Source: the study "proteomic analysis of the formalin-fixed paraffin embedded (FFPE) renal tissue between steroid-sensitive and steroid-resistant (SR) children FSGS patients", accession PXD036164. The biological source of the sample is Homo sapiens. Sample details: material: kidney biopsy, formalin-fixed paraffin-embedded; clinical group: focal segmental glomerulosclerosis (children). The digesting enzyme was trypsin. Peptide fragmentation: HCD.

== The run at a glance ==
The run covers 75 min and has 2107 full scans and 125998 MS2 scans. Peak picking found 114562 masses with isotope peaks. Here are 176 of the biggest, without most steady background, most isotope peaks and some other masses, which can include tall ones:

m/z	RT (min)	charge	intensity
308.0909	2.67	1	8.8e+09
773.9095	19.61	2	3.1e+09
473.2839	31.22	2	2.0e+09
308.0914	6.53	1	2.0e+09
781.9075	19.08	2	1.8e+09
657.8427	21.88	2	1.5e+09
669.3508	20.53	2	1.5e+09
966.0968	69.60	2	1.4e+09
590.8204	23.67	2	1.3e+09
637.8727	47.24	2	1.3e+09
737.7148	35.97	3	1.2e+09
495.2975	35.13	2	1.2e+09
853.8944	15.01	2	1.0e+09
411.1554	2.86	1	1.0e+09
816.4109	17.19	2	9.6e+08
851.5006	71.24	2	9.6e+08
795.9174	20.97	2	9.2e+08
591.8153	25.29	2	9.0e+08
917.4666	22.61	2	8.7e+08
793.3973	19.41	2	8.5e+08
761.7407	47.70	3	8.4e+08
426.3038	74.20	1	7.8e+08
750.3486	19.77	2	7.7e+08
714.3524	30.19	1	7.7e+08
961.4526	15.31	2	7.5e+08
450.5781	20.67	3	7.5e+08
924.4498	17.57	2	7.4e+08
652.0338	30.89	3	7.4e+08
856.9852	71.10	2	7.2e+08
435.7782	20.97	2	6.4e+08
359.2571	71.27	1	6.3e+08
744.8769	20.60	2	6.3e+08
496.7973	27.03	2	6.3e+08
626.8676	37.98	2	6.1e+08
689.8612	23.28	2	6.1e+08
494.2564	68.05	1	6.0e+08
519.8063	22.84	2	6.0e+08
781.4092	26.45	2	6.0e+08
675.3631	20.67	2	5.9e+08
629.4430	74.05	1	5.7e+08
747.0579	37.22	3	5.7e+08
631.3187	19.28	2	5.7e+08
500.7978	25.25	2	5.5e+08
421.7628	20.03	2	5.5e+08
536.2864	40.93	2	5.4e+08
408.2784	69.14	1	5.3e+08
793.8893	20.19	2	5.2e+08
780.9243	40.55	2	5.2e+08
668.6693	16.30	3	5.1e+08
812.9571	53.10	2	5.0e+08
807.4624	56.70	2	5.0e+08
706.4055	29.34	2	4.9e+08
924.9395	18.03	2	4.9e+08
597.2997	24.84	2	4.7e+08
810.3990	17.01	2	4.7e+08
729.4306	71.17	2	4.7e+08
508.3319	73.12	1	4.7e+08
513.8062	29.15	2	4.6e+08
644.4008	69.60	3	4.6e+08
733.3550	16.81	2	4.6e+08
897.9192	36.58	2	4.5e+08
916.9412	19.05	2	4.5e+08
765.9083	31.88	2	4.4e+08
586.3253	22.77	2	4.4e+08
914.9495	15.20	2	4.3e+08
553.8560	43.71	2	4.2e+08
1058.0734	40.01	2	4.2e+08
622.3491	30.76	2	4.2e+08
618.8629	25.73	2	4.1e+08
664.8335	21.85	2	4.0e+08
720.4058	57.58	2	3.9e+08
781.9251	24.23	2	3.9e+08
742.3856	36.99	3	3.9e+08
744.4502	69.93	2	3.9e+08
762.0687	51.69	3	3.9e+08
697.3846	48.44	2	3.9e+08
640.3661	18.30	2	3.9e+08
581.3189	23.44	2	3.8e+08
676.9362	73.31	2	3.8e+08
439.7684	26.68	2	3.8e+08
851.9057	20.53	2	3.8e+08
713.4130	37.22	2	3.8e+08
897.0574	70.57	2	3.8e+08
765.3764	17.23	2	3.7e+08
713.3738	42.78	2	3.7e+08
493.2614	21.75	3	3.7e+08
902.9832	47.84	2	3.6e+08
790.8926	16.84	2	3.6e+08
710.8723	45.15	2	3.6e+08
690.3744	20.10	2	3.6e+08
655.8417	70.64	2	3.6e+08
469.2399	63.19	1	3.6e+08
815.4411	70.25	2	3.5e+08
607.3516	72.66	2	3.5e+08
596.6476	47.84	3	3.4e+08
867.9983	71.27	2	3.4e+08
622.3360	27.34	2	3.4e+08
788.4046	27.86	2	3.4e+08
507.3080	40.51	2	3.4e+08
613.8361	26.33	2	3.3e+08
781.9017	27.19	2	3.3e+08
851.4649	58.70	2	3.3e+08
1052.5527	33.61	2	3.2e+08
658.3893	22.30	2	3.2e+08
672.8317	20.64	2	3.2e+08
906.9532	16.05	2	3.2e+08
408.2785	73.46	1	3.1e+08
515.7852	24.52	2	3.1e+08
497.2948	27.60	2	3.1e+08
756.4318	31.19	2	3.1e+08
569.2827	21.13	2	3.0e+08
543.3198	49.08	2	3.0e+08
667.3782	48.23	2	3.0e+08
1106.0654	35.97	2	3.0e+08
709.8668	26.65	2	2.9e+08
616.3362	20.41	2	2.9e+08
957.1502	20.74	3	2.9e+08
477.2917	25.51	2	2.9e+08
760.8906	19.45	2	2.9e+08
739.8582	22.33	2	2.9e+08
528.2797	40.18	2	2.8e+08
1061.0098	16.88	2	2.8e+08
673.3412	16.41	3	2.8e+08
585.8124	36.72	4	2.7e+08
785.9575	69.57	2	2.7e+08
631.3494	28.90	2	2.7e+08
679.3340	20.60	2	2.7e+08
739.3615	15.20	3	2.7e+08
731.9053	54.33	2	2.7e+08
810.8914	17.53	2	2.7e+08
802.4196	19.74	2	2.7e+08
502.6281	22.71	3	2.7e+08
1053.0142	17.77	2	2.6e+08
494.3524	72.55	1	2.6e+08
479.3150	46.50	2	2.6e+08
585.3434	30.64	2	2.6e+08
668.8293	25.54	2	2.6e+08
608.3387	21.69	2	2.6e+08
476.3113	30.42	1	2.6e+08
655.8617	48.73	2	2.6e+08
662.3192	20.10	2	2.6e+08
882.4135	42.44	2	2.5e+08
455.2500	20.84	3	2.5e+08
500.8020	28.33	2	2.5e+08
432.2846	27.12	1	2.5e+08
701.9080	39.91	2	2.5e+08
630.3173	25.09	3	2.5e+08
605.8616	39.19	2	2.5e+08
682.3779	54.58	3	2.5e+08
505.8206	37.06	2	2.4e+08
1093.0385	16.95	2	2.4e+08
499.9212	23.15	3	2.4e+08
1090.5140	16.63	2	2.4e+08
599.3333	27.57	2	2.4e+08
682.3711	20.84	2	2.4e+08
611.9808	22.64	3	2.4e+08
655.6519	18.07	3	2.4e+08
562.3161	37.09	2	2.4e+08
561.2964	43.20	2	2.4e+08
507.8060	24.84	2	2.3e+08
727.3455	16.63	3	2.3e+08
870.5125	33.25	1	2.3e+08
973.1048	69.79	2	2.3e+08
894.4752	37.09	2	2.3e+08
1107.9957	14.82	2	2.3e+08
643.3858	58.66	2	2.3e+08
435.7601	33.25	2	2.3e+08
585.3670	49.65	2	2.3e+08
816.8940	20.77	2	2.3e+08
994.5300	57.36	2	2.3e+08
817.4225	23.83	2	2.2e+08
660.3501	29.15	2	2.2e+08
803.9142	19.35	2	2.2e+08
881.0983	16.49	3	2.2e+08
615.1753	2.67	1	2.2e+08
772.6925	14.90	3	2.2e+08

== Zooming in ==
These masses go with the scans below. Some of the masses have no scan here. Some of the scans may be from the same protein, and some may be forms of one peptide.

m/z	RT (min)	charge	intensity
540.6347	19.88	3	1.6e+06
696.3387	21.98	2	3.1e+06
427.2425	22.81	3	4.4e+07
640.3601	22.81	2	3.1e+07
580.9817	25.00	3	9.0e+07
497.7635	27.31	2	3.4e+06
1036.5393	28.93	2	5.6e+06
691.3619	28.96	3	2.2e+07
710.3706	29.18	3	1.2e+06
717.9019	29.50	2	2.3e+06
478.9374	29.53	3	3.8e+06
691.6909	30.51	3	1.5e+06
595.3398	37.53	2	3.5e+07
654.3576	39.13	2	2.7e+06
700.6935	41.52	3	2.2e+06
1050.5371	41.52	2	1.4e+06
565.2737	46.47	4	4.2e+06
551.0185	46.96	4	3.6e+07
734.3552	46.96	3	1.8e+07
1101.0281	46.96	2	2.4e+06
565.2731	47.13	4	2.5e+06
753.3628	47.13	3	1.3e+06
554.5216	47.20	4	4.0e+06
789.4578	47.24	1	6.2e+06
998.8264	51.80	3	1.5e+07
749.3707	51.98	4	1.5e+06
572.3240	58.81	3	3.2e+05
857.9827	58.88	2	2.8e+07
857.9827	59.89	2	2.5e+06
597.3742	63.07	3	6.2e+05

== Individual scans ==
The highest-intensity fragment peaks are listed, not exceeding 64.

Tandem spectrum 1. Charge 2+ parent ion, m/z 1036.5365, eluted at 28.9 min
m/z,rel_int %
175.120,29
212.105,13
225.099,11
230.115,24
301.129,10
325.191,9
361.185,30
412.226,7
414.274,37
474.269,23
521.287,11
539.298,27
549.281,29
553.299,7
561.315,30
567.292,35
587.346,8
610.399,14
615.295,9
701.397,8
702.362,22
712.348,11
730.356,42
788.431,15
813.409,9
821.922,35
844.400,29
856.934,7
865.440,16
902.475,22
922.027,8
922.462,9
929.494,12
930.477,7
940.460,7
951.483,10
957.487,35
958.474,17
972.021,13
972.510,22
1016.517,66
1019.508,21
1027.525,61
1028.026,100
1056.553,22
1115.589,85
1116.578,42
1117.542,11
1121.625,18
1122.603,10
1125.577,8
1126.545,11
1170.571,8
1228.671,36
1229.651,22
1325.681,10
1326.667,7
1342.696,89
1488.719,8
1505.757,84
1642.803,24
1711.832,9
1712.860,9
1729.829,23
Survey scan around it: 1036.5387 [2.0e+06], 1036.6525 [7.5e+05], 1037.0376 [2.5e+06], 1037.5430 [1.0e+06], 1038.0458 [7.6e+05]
Peptide candidates: {"GATLSHYNIVNNSNILGER": "high, 99%"}
Protein: Medium-chain acyl-CoA ligase ACSF2, mitochondrial (ACSF2, Q96CM8)
Fragment assignments:
y1: 175.120
y3: 361.185
y4: 474.269
y6: 701.397
y7: 788.431
y8: 902.475
y9: 1016.517
y10: 1115.589
y11: 1228.671
y14++: 821.922
y15++: 865.440
y17++: 972.510
b3: 230.115
b6: 567.292
b7: 730.356
b8: 844.400
b9: 957.487
b10: 1056.553
y12-NH3: 1325.681
y14-NH3++: 813.409
y15-NH3++: 856.934
b3-H2O: 212.105
b4-H2O: 325.191
b5-H2O: 412.226
b6-H2O: 549.281
b7-H2O: 712.348
b9-NH3: 940.460
a6: 539.298
a7: 702.362
a9: 929.494
p-H2O++: 1027.525
p-NH3++: 1028.026
internal SH: 225.099
internal HY: 301.129

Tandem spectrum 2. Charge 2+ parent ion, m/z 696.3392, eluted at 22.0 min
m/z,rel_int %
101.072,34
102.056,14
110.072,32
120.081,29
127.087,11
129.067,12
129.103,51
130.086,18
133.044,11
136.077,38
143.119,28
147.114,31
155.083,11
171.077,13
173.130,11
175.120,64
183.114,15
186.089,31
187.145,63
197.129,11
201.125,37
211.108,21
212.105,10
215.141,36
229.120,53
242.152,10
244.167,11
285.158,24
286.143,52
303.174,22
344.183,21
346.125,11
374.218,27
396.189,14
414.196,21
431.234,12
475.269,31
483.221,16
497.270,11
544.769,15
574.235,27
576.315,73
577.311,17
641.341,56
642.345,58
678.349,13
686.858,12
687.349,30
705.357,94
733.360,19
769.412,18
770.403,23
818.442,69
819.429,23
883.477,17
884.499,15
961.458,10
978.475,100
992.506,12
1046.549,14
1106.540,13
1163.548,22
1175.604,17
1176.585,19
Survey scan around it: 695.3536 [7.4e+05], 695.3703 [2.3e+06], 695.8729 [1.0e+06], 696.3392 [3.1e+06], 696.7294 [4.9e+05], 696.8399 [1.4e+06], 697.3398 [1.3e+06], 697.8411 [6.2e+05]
Peptide candidates: {"(+27.99)-TVGQC(+57.02)LETTAQR": "fairly high, 85%", "other": "very low, 15%"}
Protein: Medium-chain acyl-CoA ligase ACSF2, mitochondrial (ACSF2, Q96CM8)
Fragment assignments:
y1: 175.120
y2: 303.174
y3: 374.218
y4: 475.269
y5: 576.315
y6: 705.357
y7: 818.442
y8: 978.475
y9: 1106.540
y10: 1163.548
b2: 229.120
b3: 286.143
b4: 414.196
b5: 574.235
y6-H2O: 687.349
y6-H2O++: 344.183
y8-NH3: 961.458
y9-H2O++: 544.769
b2-H2O: 211.108
b4-H2O: 396.189
a1: 102.056
a2: 201.125
internal GQ: 186.089
internal VGQ: 285.158
imm. Q: 101.072
imm. C(cam): 133.044

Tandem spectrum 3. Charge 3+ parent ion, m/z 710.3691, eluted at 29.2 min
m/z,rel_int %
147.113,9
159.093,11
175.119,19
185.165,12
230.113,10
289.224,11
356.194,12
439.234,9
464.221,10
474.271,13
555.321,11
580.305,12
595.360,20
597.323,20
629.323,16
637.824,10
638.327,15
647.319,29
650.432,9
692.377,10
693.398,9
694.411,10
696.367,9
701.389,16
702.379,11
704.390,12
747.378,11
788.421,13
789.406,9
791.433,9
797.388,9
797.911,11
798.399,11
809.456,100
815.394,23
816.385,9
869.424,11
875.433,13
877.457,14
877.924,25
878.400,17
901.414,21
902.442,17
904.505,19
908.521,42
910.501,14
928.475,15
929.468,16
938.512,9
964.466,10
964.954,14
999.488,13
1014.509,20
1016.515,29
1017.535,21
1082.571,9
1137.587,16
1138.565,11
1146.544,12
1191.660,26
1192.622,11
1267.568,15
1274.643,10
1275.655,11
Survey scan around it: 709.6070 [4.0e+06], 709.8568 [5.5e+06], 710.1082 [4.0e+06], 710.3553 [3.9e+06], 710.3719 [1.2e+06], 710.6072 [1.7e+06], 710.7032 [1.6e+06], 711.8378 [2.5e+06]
Peptide candidates: {"GATLSH(+57.02)YNIVNNSNILGER": "very low, 30%", "other": "medium, 70%"}
Protein: Medium-chain acyl-CoA ligase ACSF2, mitochondrial (ACSF2, Q96CM8), if the peptide is right
Fragment assignments:
y1: 175.119
y4: 474.271
y6: 701.389
y7: 788.421
y9: 1016.515
b3: 230.113
b8: 901.414
b9: 1014.509
y9-NH3: 999.488

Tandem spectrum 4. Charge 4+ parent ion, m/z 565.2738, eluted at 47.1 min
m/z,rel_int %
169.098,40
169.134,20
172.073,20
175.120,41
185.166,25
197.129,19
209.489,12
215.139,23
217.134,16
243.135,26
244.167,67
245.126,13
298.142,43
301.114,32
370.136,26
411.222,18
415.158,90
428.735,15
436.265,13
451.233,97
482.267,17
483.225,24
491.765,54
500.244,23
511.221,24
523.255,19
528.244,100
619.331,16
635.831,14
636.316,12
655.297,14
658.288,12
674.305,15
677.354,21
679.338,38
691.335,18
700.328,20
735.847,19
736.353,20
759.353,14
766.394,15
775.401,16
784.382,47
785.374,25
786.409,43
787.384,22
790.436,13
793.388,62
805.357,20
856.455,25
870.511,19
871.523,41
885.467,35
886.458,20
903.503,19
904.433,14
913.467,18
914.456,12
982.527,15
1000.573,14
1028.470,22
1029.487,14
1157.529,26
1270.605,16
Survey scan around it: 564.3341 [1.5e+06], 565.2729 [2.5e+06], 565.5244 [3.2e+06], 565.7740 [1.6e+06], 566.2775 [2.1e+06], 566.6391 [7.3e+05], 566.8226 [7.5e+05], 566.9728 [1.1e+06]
Peptide candidates: {"(+57.02)-GGENIYPAELEDFFHTHPK": "medium, 70%", "other": "very low, 30%"}
Protein: Medium-chain acyl-CoA ligase ACSF2, mitochondrial (ACSF2, Q96CM8), if the peptide is right
Fragment assignments:
y2: 244.167
y4: 482.267
y5: 619.331
y6: 766.394
y7: 913.467
y9: 1157.529
y10: 1270.605
y11++: 700.328
y12++: 735.847
y13++: 784.382
y13+++: 523.255
b2: 172.073
b3: 301.114
b4: 415.158
b5: 528.244
y11-H2O++: 691.335
b5-NH3: 511.221
a5: 500.244
internal PAE: 298.142
internal PAEL: 411.222
internal PAELED: 655.297
y12++ isotope: 736.353

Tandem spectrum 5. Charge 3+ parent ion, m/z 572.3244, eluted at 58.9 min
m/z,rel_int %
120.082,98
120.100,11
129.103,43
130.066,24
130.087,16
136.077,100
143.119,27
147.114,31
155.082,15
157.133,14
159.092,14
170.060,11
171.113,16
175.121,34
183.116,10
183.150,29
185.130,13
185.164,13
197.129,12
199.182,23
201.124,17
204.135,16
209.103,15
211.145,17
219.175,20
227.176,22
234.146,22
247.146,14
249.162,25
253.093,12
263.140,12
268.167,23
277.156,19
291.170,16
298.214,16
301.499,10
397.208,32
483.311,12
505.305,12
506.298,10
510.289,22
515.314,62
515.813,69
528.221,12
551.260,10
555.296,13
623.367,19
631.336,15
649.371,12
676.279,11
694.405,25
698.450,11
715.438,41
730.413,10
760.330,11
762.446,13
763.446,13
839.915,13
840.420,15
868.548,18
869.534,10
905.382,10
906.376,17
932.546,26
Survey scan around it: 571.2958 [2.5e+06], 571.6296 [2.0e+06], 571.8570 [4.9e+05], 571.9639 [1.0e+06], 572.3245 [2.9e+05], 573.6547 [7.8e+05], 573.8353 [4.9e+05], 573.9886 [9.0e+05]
Peptide candidates: {"YIVFVTNYPLTISGK": "fairly high, 90%"}
Protein: Medium-chain acyl-CoA ligase ACSF2, mitochondrial (ACSF2, Q96CM8)
Fragment assignments:
y1: 147.114
y2: 204.135
y3: 291.170
y5: 505.305
y7: 715.438
b2: 277.156
y1-H2O: 129.103
y1-NH3: 130.087
a2: 249.162
imm. F: 120.082
imm. Y: 136.077

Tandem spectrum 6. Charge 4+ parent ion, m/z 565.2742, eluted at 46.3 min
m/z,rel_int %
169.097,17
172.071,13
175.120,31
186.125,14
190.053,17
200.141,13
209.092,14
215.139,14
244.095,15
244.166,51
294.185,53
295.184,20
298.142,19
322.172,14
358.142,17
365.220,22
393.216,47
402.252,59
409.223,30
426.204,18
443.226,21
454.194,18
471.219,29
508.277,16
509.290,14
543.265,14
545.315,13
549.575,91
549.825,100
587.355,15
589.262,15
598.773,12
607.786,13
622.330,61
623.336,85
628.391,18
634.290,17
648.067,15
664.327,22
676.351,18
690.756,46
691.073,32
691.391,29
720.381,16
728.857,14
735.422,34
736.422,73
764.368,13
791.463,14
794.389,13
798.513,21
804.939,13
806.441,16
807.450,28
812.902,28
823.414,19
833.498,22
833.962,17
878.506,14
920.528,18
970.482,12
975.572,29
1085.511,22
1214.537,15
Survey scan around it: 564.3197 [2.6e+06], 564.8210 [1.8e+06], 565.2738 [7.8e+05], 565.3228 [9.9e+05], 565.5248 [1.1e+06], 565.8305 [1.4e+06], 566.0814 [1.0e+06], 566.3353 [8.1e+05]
Peptide candidates: {"GGENIYPAELEDFFH(+57.02)THPK": "very low, 35%", "GGENIYPAELEDFFHTH(+57.02)PK": "very low, 35%", "other": "very low, 30%"}
Too few site-determining ions to place the modification firmly.
Protein: Medium-chain acyl-CoA ligase ACSF2, mitochondrial (ACSF2, Q96CM8), if the peptide is right
Fragment assignments (best match):
y2: 244.166
y5: 676.351
y6: 823.414
y7: 970.482
y8: 1085.511
y8++: 543.265
y9: 1214.537
y9++: 607.786
y10++: 664.327
y10+++: 443.226
y11++: 728.857
y12++: 764.368
y13++: 812.902
b3: 244.095
b4: 358.142
b5: 471.219
b6: 634.290
y9-H2O++: 598.773
b5-NH3: 454.194
internal PAE: 298.142

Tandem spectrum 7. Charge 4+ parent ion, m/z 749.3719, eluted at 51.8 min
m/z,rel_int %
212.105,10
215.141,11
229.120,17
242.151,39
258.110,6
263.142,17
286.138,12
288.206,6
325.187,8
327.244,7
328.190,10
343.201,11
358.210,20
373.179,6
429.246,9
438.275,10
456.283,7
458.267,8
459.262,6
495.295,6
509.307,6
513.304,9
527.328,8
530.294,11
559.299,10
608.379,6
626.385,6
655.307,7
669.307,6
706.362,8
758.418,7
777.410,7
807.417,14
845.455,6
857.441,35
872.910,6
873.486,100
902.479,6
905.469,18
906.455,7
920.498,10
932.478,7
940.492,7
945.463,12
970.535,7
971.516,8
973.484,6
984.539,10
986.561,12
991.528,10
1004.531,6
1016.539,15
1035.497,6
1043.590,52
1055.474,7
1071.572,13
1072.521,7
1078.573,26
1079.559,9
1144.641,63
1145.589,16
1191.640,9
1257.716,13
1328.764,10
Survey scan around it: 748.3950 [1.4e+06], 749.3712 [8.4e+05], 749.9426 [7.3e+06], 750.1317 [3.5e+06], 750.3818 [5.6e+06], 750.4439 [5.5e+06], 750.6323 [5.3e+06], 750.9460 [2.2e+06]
Peptide candidates: {"DLVVAYGTTENSPVTFAHFPEDTVEQK": "low, 60%", "other": "low, 40%"}
Protein: Medium-chain acyl-CoA ligase ACSF2, mitochondrial (ACSF2, Q96CM8), if the peptide is right
Fragment assignments:
y8: 945.463
y17++: 973.484
b2: 229.120
b3: 328.190
b9-H2O: 902.479
Likely also present: VADALTNAVAHVDDMPNALSALSDLHAHK [z=4] - b3 286.138, y8 920.498, y9 991.528, y11 1191.640

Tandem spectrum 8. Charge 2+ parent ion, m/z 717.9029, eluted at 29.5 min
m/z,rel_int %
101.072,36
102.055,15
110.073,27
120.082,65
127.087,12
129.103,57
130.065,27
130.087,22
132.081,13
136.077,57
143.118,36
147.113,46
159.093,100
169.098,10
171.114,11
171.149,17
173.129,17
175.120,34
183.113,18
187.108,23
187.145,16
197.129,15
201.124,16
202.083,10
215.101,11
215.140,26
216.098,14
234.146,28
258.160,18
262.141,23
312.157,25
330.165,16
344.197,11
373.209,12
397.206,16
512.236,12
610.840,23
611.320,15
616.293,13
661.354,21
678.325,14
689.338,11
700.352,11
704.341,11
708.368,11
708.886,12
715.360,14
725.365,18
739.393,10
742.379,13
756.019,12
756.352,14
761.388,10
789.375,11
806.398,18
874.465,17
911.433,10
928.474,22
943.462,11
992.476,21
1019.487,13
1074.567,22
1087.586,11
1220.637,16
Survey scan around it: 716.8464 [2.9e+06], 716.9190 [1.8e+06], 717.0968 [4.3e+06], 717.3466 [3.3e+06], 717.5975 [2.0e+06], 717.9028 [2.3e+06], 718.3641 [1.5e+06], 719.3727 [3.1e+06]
Peptide candidates: {"LTFAQLK(+14.02)EEVDK": "very low, 20%", "LTFAQLKE(+14.02)EVDK": "very low, 10%", "LTFAQLKEE(+14.02)VDK": "very low, 10%", "other": "low, 60%"}
Too few site-determining ions to place the modification firmly.
Protein: Medium-chain acyl-CoA ligase ACSF2, mitochondrial (ACSF2, Q96CM8), if the peptide is right
Fragment assignments (best match):
y1: 147.113
y2: 262.141
y10: 1220.637
y10++: 610.840
y11++: 661.354
b2: 215.140
b9: 1074.567
y1-H2O: 129.103
y1-NH3: 130.087
b2-H2O: 197.129
b3-H2O: 344.197
a2: 187.145
p-H2O++: 708.886
imm. Q: 101.072
imm. E: 102.055
imm. F: 120.082

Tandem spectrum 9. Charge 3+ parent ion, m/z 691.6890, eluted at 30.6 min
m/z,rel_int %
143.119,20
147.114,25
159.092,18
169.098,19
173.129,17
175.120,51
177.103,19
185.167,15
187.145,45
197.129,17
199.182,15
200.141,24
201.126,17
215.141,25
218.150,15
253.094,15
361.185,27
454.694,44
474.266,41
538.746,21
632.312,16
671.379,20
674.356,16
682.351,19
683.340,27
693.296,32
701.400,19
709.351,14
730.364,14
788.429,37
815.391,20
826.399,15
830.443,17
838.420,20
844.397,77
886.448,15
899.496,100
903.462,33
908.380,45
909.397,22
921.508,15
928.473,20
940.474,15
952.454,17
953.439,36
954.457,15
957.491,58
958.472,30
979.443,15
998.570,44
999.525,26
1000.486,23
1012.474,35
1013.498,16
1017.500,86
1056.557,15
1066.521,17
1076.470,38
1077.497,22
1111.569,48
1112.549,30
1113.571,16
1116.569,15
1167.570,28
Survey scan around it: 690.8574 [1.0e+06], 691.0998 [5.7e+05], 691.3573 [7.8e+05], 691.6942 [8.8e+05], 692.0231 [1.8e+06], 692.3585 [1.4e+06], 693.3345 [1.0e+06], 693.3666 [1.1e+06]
Relative to scan 1, the neutral mass is about 0.99 Da heavier. The peaks in common include scan 1's b8, b9, b10, y1, y3, y4, y6 and y7. Shifted by that mass: that scan's y8 to 903.462, y9 to 1017.500, y10 to 1116.569.
Peptide candidates: {"GATLSHYNIVNN(+0.98)SNILGER": "high, 98%"}
Protein: Medium-chain acyl-CoA ligase ACSF2, mitochondrial (ACSF2, Q96CM8)
Fragment assignments:
y1: 175.120
y3: 361.185
y4: 474.266
y6: 701.400
y7: 788.429
y8: 903.462
y9: 1017.500
y10: 1116.569
b7: 730.364
b8: 844.397
b9: 957.491
b10: 1056.557
y8-NH3: 886.448
y9-NH3: 1000.486
y18-H2O++: 999.525
b8-H2O: 826.399
b9-NH3: 940.474

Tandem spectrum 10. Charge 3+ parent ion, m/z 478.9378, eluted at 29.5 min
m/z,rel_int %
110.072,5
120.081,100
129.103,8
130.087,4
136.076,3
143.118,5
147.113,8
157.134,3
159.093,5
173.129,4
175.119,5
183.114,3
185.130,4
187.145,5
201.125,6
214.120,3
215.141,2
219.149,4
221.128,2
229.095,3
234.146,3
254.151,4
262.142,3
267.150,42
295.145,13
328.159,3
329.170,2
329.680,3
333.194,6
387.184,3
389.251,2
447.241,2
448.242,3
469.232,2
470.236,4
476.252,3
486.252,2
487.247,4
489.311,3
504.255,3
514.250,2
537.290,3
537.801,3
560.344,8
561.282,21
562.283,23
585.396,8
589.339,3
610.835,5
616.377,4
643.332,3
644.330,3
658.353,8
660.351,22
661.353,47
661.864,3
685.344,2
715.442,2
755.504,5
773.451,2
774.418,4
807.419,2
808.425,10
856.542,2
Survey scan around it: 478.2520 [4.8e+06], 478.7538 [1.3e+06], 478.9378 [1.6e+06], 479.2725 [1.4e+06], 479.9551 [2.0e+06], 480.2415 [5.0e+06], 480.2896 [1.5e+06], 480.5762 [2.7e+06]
Peptide candidates: {"LTFAQLK(+14.02)EEVDK": "very low, 35%", "LTFAQLKEE(+14.02)VDK": "very low, 35%", "LTFAQLKE(+14.02)EVDK": "very low, 15%", "other": "very low, 15%"}
Too few site-determining ions to place the modification firmly.
Protein: Medium-chain acyl-CoA ligase ACSF2, mitochondrial (ACSF2, Q96CM8)
Fragment assignments (best match):
y1: 147.113
y2: 262.142
y9++: 537.290
y10++: 610.835
y11++: 661.353
b2: 215.141
b9++: 537.801
y1-H2O: 129.103
y1-NH3: 130.087
a2: 187.145
imm. F: 120.081

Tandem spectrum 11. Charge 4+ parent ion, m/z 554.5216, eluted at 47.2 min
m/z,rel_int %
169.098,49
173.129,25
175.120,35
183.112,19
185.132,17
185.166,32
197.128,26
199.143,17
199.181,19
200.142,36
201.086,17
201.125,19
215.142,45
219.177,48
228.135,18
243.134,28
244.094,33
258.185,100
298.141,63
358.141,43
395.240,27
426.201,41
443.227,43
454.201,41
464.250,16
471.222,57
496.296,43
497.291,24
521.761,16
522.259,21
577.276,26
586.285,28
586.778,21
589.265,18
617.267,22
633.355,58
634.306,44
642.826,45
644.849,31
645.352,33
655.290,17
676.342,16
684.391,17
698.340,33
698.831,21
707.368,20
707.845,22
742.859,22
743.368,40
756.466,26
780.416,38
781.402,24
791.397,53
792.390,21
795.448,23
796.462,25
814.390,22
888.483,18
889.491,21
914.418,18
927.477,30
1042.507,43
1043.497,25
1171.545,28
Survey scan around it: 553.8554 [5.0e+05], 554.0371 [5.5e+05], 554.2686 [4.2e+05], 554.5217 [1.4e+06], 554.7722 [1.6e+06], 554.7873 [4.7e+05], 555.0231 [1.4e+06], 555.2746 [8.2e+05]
Peptide candidates: no confident match

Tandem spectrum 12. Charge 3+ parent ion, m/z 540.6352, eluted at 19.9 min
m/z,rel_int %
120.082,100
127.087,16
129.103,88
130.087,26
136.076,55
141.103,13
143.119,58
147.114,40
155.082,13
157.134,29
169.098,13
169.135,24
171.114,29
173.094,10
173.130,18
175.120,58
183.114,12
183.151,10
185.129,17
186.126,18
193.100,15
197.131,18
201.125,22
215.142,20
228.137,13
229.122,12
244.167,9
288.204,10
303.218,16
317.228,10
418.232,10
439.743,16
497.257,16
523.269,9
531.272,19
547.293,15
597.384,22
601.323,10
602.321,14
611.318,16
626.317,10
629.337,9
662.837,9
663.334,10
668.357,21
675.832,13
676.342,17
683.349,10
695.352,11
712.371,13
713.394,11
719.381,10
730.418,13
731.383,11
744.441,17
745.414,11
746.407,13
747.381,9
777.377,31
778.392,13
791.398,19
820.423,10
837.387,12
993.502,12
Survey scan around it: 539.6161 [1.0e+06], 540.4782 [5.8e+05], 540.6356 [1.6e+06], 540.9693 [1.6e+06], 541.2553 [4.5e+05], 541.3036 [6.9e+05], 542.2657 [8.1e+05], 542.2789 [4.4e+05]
Peptide candidates: no confident match

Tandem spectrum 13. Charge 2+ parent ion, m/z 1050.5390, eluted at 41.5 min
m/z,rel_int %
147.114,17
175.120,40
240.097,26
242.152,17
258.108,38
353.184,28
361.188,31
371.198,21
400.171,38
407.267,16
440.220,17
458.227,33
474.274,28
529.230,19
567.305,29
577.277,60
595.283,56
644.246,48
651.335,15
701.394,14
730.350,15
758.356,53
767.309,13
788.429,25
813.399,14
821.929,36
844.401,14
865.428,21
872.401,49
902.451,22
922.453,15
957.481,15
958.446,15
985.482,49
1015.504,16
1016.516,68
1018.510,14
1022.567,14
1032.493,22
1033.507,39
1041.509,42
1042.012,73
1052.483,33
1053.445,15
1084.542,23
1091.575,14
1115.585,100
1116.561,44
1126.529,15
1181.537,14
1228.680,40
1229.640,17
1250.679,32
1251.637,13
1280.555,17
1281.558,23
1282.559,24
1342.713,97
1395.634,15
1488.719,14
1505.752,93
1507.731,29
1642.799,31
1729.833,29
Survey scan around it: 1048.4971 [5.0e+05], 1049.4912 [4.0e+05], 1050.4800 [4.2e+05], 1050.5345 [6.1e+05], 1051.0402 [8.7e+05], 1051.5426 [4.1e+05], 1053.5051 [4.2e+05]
Against scan 1, this peptide measures about 28.01 Da heavier. Recurring here: that scan's y4, y6, y7, y9, y10, y11, y14++ and y15++. Moved by the same mass: that scan's b6 to 595.283, b7 to 758.356, b8 to 872.401, b9 to 985.482, b10 to 1084.542.
Peptide candidates: {"(+27.99)-GATLSHYNIVNNSNILGER": "fairly high, 85%", "other": "very low, 15%"}
Protein: Medium-chain acyl-CoA ligase ACSF2, mitochondrial (ACSF2, Q96CM8)
Fragment assignments:
y1: 175.120
y3: 361.188
y4: 474.274
y6: 701.394
y7: 788.429
y8: 902.451
y9: 1016.516
y10: 1115.585
y11: 1228.680
y12: 1342.713
y13: 1505.752
y14: 1642.799
y14++: 821.929
y15: 1729.833
y15++: 865.428
b3: 258.108
b4: 371.198
b5: 458.227
b6: 595.283
b7: 758.356
b8: 872.401
b9: 985.482
b10: 1084.542
y13-NH3: 1488.719
y14-NH3++: 813.399
b3-H2O: 240.097
b4-H2O: 353.184
b5-H2O: 440.220
b6-H2O: 577.277
b11-NH3: 1181.537
a7: 730.350
a8: 844.401
a9: 957.481
p-H2O++: 1041.509
p-NH3++: 1042.012

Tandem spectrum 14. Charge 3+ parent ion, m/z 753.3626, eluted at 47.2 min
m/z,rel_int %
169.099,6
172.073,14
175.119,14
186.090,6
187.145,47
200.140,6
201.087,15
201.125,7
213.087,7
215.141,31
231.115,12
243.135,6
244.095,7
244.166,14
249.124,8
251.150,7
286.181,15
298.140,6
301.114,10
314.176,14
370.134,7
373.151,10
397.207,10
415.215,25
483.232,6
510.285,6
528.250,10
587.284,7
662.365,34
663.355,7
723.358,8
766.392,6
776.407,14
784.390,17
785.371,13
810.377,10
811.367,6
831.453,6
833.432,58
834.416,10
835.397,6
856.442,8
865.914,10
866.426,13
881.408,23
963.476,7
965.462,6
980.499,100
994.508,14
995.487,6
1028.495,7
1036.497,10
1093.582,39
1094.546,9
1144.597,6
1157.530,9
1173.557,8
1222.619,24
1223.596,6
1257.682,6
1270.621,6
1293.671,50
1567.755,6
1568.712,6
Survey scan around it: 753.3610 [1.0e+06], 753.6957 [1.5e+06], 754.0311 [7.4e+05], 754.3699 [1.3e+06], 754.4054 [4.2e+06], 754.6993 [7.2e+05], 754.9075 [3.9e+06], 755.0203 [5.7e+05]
Peptide candidates: {"(+57.02)-GGENIYPAELEDFFHTHPK": "very low, 30%", "other": "medium, 70%"}
Protein: Medium-chain acyl-CoA ligase ACSF2, mitochondrial (ACSF2, Q96CM8), if the peptide is right
Fragment assignments:
y2: 244.166
y6: 766.392
y8: 1028.495
y9: 1157.530
y10: 1270.621
y13: 1567.755
y13++: 784.390
y14++: 865.914
b2: 172.073
b3: 301.114

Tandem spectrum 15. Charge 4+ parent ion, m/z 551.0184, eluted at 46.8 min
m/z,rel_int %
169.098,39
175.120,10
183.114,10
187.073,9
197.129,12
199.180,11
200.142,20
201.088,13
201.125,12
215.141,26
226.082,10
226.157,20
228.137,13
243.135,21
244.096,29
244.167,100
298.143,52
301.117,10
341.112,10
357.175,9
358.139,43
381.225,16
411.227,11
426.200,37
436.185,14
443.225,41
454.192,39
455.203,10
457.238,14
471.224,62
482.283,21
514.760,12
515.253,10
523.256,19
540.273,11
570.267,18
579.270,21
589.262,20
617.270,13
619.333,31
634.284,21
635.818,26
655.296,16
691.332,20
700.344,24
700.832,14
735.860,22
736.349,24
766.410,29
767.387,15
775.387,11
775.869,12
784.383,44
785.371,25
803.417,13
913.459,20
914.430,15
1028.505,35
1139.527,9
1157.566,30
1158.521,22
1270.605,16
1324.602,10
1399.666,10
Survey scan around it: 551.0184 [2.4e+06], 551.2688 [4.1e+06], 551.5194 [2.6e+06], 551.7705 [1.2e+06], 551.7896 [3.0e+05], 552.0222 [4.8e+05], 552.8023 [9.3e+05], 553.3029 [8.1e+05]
Peptide candidates: {"GGENIYPAELEDFFHTHPK": "high, 99%"}
Protein: Medium-chain acyl-CoA ligase ACSF2, mitochondrial (ACSF2, Q96CM8)
Fragment assignments:
y2: 244.167
y3: 381.225
y5: 619.333
y6: 766.410
y7: 913.459
y7++: 457.238
y8: 1028.505
y8++: 514.760
y9++: 579.270
y10: 1270.605
y10++: 635.818
y11: 1399.666
y11++: 700.344
y12++: 735.860
y13++: 784.383
y13+++: 523.256
b3: 244.096
b4: 358.139
b5: 471.224
b6: 634.284
y2-H2O: 226.157
y9-H2O: 1139.527
y9-H2O++: 570.267
y11-H2O++: 691.332
y13-H2O++: 775.387
y13-NH3++: 775.869
b3-H2O: 226.082
b4-NH3: 341.112
b5-NH3: 454.192
a5: 443.225
internal PA: 169.098
internal GE: 187.073
internal NI-CO: 200.142
internal AE: 201.088
internal EL-CO: 215.141
internal NI: 228.137
internal EL: 243.135
internal PAE: 298.143
internal GEN: 301.117
internal ENI: 357.175
internal PAEL: 411.227
internal PAELED: 655.296

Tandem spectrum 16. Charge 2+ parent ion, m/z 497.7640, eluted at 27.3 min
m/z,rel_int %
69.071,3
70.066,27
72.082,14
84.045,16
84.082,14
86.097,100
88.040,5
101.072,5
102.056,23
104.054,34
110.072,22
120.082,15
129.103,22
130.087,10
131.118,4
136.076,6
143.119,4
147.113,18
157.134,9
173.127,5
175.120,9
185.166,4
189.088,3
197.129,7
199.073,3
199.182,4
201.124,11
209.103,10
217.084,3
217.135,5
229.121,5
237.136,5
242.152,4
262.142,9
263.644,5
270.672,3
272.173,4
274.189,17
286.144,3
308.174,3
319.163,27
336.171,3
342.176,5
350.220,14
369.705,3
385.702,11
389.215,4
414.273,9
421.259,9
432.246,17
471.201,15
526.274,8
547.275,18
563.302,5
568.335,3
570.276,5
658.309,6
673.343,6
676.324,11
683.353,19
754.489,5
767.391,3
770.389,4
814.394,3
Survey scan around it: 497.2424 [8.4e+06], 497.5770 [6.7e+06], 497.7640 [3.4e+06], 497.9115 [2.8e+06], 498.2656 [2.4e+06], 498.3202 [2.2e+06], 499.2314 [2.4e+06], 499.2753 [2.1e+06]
Peptide candidates: {"(-17.03)-QIPFHDVR": "high, 99%"}
Protein: Fragile X messenger ribonucleoprotein 1 (FMR1, Q06787)
Fragment assignments:
y1: 175.120
y2: 274.189
y3: 389.215
y4: 526.274
y4++: 263.644
y5: 673.343
y6: 770.389
y6++: 385.702
a1: 84.045
a2: 197.129
imm. P: 70.066
imm. V: 72.082
imm. L/I: 86.097
imm. D: 88.040
imm. Q: 101.072
imm. H: 110.072
imm. F: 120.082
Likely also present: IVHAFDMEDLGDK [z=3] - y1 147.113, y2 262.142, y3 319.163, b3 350.220, b4 421.259, y4 432.246, y5 547.275, b6 683.353, b7 814.394

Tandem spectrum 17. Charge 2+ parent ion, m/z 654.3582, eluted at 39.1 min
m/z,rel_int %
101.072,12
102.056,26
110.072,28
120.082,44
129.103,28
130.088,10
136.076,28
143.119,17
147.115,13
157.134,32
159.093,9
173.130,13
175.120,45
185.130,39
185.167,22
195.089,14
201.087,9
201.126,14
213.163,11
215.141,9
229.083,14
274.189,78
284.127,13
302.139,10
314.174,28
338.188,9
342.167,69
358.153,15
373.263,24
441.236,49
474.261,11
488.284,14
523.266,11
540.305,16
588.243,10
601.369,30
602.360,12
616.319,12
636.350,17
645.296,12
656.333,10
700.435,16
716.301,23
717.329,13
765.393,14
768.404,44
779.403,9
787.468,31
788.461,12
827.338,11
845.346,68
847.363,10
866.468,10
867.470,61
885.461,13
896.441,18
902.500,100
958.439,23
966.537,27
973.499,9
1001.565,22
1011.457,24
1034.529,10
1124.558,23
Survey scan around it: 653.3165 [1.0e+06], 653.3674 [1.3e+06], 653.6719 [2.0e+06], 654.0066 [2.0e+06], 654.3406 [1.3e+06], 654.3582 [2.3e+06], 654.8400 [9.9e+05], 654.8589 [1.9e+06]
Peptide candidates: {"(+27.99)-EALVVLHEDVR": "fairly high, 90%"}
Protein: Medium-chain acyl-CoA ligase ACSF2, mitochondrial (ACSF2, Q96CM8)
Fragment assignments:
y1: 175.120
y2: 274.189
y6: 768.404
y7: 867.470
y8: 966.537
b2: 229.083
b3: 342.167
b4: 441.236
b5: 540.305
b9: 1034.529
a2: 201.087
a3: 314.174
imm. E: 102.056
imm. H: 110.072

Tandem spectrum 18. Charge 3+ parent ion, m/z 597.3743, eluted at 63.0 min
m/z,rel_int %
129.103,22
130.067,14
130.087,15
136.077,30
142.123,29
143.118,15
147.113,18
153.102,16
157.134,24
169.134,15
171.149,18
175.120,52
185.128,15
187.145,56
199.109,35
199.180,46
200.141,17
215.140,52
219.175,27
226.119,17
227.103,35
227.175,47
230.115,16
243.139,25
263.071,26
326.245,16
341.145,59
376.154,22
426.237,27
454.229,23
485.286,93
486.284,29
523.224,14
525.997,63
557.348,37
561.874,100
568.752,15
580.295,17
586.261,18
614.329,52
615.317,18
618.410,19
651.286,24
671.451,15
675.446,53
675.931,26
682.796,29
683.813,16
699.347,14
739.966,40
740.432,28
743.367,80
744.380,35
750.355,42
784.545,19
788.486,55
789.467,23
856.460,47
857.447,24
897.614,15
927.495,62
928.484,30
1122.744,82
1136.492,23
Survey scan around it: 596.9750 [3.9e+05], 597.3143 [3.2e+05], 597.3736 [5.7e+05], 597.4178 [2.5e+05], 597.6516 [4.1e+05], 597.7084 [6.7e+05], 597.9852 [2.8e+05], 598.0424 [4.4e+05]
Peptide candidates: {"ITPENLPQILLQLK(+14.02)R": "fairly high, 85%", "other": "very low, 15%"}
Protein: Matrin-3 (MATR3, P43243)
Fragment assignments:
y1: 175.120
y6: 784.545
y9: 1122.744
y9++: 561.874
y11++: 675.446
y12++: 739.966
y13++: 788.486
y13+++: 525.997
b2: 215.140
a2: 187.145
internal PEN: 341.145
internal PENL: 454.229

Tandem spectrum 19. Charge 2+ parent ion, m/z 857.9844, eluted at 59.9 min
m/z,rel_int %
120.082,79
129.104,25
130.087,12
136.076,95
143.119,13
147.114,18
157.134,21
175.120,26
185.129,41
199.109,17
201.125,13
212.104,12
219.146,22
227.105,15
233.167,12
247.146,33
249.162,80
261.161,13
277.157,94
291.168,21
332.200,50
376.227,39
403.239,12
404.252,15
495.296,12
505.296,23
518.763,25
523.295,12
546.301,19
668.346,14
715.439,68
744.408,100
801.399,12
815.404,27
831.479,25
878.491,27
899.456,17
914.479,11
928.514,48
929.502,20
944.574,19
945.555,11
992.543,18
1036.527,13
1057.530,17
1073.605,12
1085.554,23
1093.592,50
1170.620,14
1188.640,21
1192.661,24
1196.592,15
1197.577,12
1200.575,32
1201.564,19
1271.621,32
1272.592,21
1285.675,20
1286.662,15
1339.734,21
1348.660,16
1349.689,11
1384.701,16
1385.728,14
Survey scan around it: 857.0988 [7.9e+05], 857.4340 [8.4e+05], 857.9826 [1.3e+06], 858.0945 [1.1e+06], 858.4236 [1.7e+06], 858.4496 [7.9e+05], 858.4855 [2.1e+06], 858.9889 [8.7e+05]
The same neutral mass as scan 5, at another charge. Recurring here: that scan's b2, y1, y3, y5 and y7.
Peptide candidates: {"YIVFVTNYPLTISGK": "high, 99%"}
Protein: Medium-chain acyl-CoA ligase ACSF2, mitochondrial (ACSF2, Q96CM8)
Fragment assignments:
y1: 147.114
y3: 291.168
y4: 404.252
y5: 505.296
y7: 715.439
y8: 878.491
y9: 992.543
y10: 1093.592
y11: 1192.661
y12: 1339.734
b2: 277.157
b3: 376.227
b4: 523.295
y1-H2O: 129.104
y1-NH3: 130.087
a2: 249.162
a4: 495.296
internal VT: 201.125
internal VF: 247.146
imm. F: 120.082
imm. Y: 136.076

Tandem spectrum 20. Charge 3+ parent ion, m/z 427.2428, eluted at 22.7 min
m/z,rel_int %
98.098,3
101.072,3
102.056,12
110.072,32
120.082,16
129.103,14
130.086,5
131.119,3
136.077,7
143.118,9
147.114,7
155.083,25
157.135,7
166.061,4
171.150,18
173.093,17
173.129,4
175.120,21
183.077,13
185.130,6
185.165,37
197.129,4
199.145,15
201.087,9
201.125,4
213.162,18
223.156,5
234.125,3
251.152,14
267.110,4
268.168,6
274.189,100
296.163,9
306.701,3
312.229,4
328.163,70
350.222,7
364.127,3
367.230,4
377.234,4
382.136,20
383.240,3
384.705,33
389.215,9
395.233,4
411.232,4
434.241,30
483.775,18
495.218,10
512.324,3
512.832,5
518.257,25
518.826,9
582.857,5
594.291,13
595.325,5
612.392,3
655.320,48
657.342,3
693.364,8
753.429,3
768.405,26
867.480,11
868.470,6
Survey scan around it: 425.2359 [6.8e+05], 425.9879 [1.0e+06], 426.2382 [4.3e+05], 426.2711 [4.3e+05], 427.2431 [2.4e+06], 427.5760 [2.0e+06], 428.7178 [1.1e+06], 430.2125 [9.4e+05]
Compared with scan 17, the neutral mass is about 28.00 Da lighter. Shared peaks include scan 17's y1, y2, y6 and y7. Moved by the same mass: scan 17's b2 to 201.087.
Peptide candidates: {"EALVVLHEDVR": "high, 99%"}
Protein: Medium-chain acyl-CoA ligase ACSF2, mitochondrial (ACSF2, Q96CM8)
Fragment assignments:
y1: 175.120
y2: 274.189
y3: 389.215
y4: 518.257
y5: 655.320
y5++: 328.163
y6: 768.405
y6++: 384.705
y7: 867.480
y7++: 434.241
y8++: 483.775
b2: 201.087
b2-H2O: 183.077
b3-H2O: 296.163
b4-H2O: 395.233
a1: 102.056
a2: 173.093
internal AL-CO: 157.135
internal VV-CO: 171.150
internal AL: 185.130
internal LV-CO: 185.165
internal VV: 199.145
internal LV: 213.162
internal LH-CO: 223.156
internal LH: 251.152
internal HE: 267.110
internal LVV: 312.229
internal VLH: 350.222
internal HED-H2O: 364.127
internal HED: 382.136
imm. H: 110.072

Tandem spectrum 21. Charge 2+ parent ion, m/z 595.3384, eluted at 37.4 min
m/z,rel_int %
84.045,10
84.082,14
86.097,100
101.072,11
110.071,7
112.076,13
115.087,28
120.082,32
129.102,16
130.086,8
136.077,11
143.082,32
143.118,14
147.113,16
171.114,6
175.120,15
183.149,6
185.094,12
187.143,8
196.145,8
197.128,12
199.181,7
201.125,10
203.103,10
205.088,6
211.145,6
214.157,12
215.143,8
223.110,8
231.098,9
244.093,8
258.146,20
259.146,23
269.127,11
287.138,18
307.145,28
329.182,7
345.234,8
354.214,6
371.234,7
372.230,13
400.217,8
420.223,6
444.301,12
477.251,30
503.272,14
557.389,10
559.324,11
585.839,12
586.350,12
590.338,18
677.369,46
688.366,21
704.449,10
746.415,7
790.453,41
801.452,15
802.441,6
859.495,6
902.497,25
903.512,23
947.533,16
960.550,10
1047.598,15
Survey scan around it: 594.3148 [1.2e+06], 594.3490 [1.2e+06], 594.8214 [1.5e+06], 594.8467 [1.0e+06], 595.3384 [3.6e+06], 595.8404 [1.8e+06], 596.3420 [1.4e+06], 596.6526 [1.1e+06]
Peptide candidates: {"AASGLLSIGLC(+57.02)K": "high, 99%"}
Protein: Medium-chain acyl-CoA ligase ACSF2, mitochondrial (ACSF2, Q96CM8)
Fragment assignments:
y1: 147.113
y2: 307.145
y3: 420.223
y4: 477.251
y5: 590.338
y6: 677.369
y7: 790.453
y9: 960.550
y10: 1047.598
b2: 143.082
b4: 287.138
b5: 400.217
y1-H2O: 129.102
y1-NH3: 130.086
b4-H2O: 269.127
a2: 115.087
internal GL-CO: 143.118
internal GL: 171.114
internal LS: 201.125
internal SGL: 258.146
internal ASGL: 329.182
imm. K-NH3: 84.082
imm. L/I: 86.097

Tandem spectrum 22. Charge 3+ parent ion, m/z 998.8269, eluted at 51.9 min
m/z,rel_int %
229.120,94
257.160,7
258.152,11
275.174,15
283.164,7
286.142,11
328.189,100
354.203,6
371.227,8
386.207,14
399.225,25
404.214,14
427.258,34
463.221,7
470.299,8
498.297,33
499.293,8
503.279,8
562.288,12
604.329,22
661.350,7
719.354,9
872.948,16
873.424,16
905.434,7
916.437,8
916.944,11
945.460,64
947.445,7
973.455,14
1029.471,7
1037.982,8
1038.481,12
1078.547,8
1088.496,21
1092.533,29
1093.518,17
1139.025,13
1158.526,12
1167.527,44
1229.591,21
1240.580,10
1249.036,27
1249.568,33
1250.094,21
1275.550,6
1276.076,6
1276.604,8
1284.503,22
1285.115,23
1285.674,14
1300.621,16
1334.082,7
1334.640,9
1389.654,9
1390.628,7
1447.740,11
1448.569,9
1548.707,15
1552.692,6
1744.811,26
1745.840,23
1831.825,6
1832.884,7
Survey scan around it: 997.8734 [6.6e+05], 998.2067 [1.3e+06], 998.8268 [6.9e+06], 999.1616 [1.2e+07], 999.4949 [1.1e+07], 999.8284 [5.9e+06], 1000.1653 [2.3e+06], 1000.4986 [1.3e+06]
Peptide candidates: {"DLVVAYGTTENSPVTFAHFPEDTVEQK": "high, 99%"}
Protein: Medium-chain acyl-CoA ligase ACSF2, mitochondrial (ACSF2, Q96CM8)
Fragment assignments:
y2: 275.174
y3: 404.214
y4: 503.279
y5: 604.329
y6: 719.354
y8: 945.460
y9: 1092.533
y10: 1229.591
y11: 1300.621
y13: 1548.707
y15++: 872.948
y16++: 916.437
y17++: 973.455
y18++: 1037.982
y19++: 1088.496
y20++: 1139.025
y21++: 1167.527
b2: 229.120
b3: 328.189
b4: 427.258
b5: 498.297
b6: 661.350
y2-H2O: 257.160
y3-H2O: 386.207
y18-NH3++: 1029.471
y21-H2O++: 1158.526
y22-NH3++: 1240.580
y23-NH3++: 1276.076
a5: 470.299
y16++ isotope: 916.944
y18++ isotope: 1038.481

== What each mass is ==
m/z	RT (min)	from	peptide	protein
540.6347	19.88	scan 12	not assigned	-
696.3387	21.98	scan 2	(+27.99)-TVGQC(+57.02)LETTAQR	ACSF2
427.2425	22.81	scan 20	EALVVLHEDVR	ACSF2
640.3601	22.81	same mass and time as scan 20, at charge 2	EALVVLHEDVR	ACSF2
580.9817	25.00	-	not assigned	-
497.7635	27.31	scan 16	(-17.03)-QIPFHDVR	FMR1
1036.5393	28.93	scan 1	GATLSHYNIVNNSNILGER	ACSF2
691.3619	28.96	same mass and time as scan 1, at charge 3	GATLSHYNIVNNSNILGER	ACSF2
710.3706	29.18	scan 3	GATLSH(+57.02)YNIVNNSNILGER (only a guess)	ACSF2, if the peptide is right
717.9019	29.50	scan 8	LTFAQLK(+14.02)EEVDK (only a guess)	ACSF2, if the peptide is right
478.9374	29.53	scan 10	LTFAQLK(+14.02)EEVDK (site uncertain)	ACSF2
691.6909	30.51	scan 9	GATLSHYNIVNN(+0.98)SNILGER	ACSF2
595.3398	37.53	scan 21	AASGLLSIGLC(+57.02)K	ACSF2
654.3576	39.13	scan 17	(+27.99)-EALVVLHEDVR	ACSF2
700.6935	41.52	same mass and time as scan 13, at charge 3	(+27.99)-GATLSHYNIVNNSNILGER	ACSF2
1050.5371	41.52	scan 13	(+27.99)-GATLSHYNIVNNSNILGER	ACSF2
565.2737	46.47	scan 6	GGENIYPAELEDFFH(+57.02)THPK (only a guess)	ACSF2, if the peptide is right
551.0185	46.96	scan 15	GGENIYPAELEDFFHTHPK	ACSF2
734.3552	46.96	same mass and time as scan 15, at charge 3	GGENIYPAELEDFFHTHPK	ACSF2
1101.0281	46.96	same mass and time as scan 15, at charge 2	GGENIYPAELEDFFHTHPK	ACSF2
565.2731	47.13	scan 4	(+57.02)-GGENIYPAELEDFFHTHPK (uncertain)	ACSF2, if the peptide is right
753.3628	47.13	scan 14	(+57.02)-GGENIYPAELEDFFHTHPK (only a guess)	ACSF2, if the peptide is right
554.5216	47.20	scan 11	not assigned	-
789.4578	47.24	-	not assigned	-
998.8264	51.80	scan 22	DLVVAYGTTENSPVTFAHFPEDTVEQK	ACSF2
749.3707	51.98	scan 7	DLVVAYGTTENSPVTFAHFPEDTVEQK (uncertain)	ACSF2, if the peptide is right
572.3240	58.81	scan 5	YIVFVTNYPLTISGK	ACSF2
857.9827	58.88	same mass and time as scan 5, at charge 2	YIVFVTNYPLTISGK	ACSF2
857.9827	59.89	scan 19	YIVFVTNYPLTISGK	ACSF2
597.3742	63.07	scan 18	ITPENLPQILLQLK(+14.02)R	MATR3

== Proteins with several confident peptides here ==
- Scans 1, 2, 5, 9, 10, 13, 15, 17, 19, 20, 21 and 22: 8 peptides of Medium-chain acyl-CoA ligase ACSF2, mitochondrial (ACSF2, Q96CM8). These scans cover residues 73-84, 89-123, 272-290, 403-429, 516-534 and 585-599 of its 615 residues. Scans 3, 4, 6, 7, 8 and 14 may belong here too.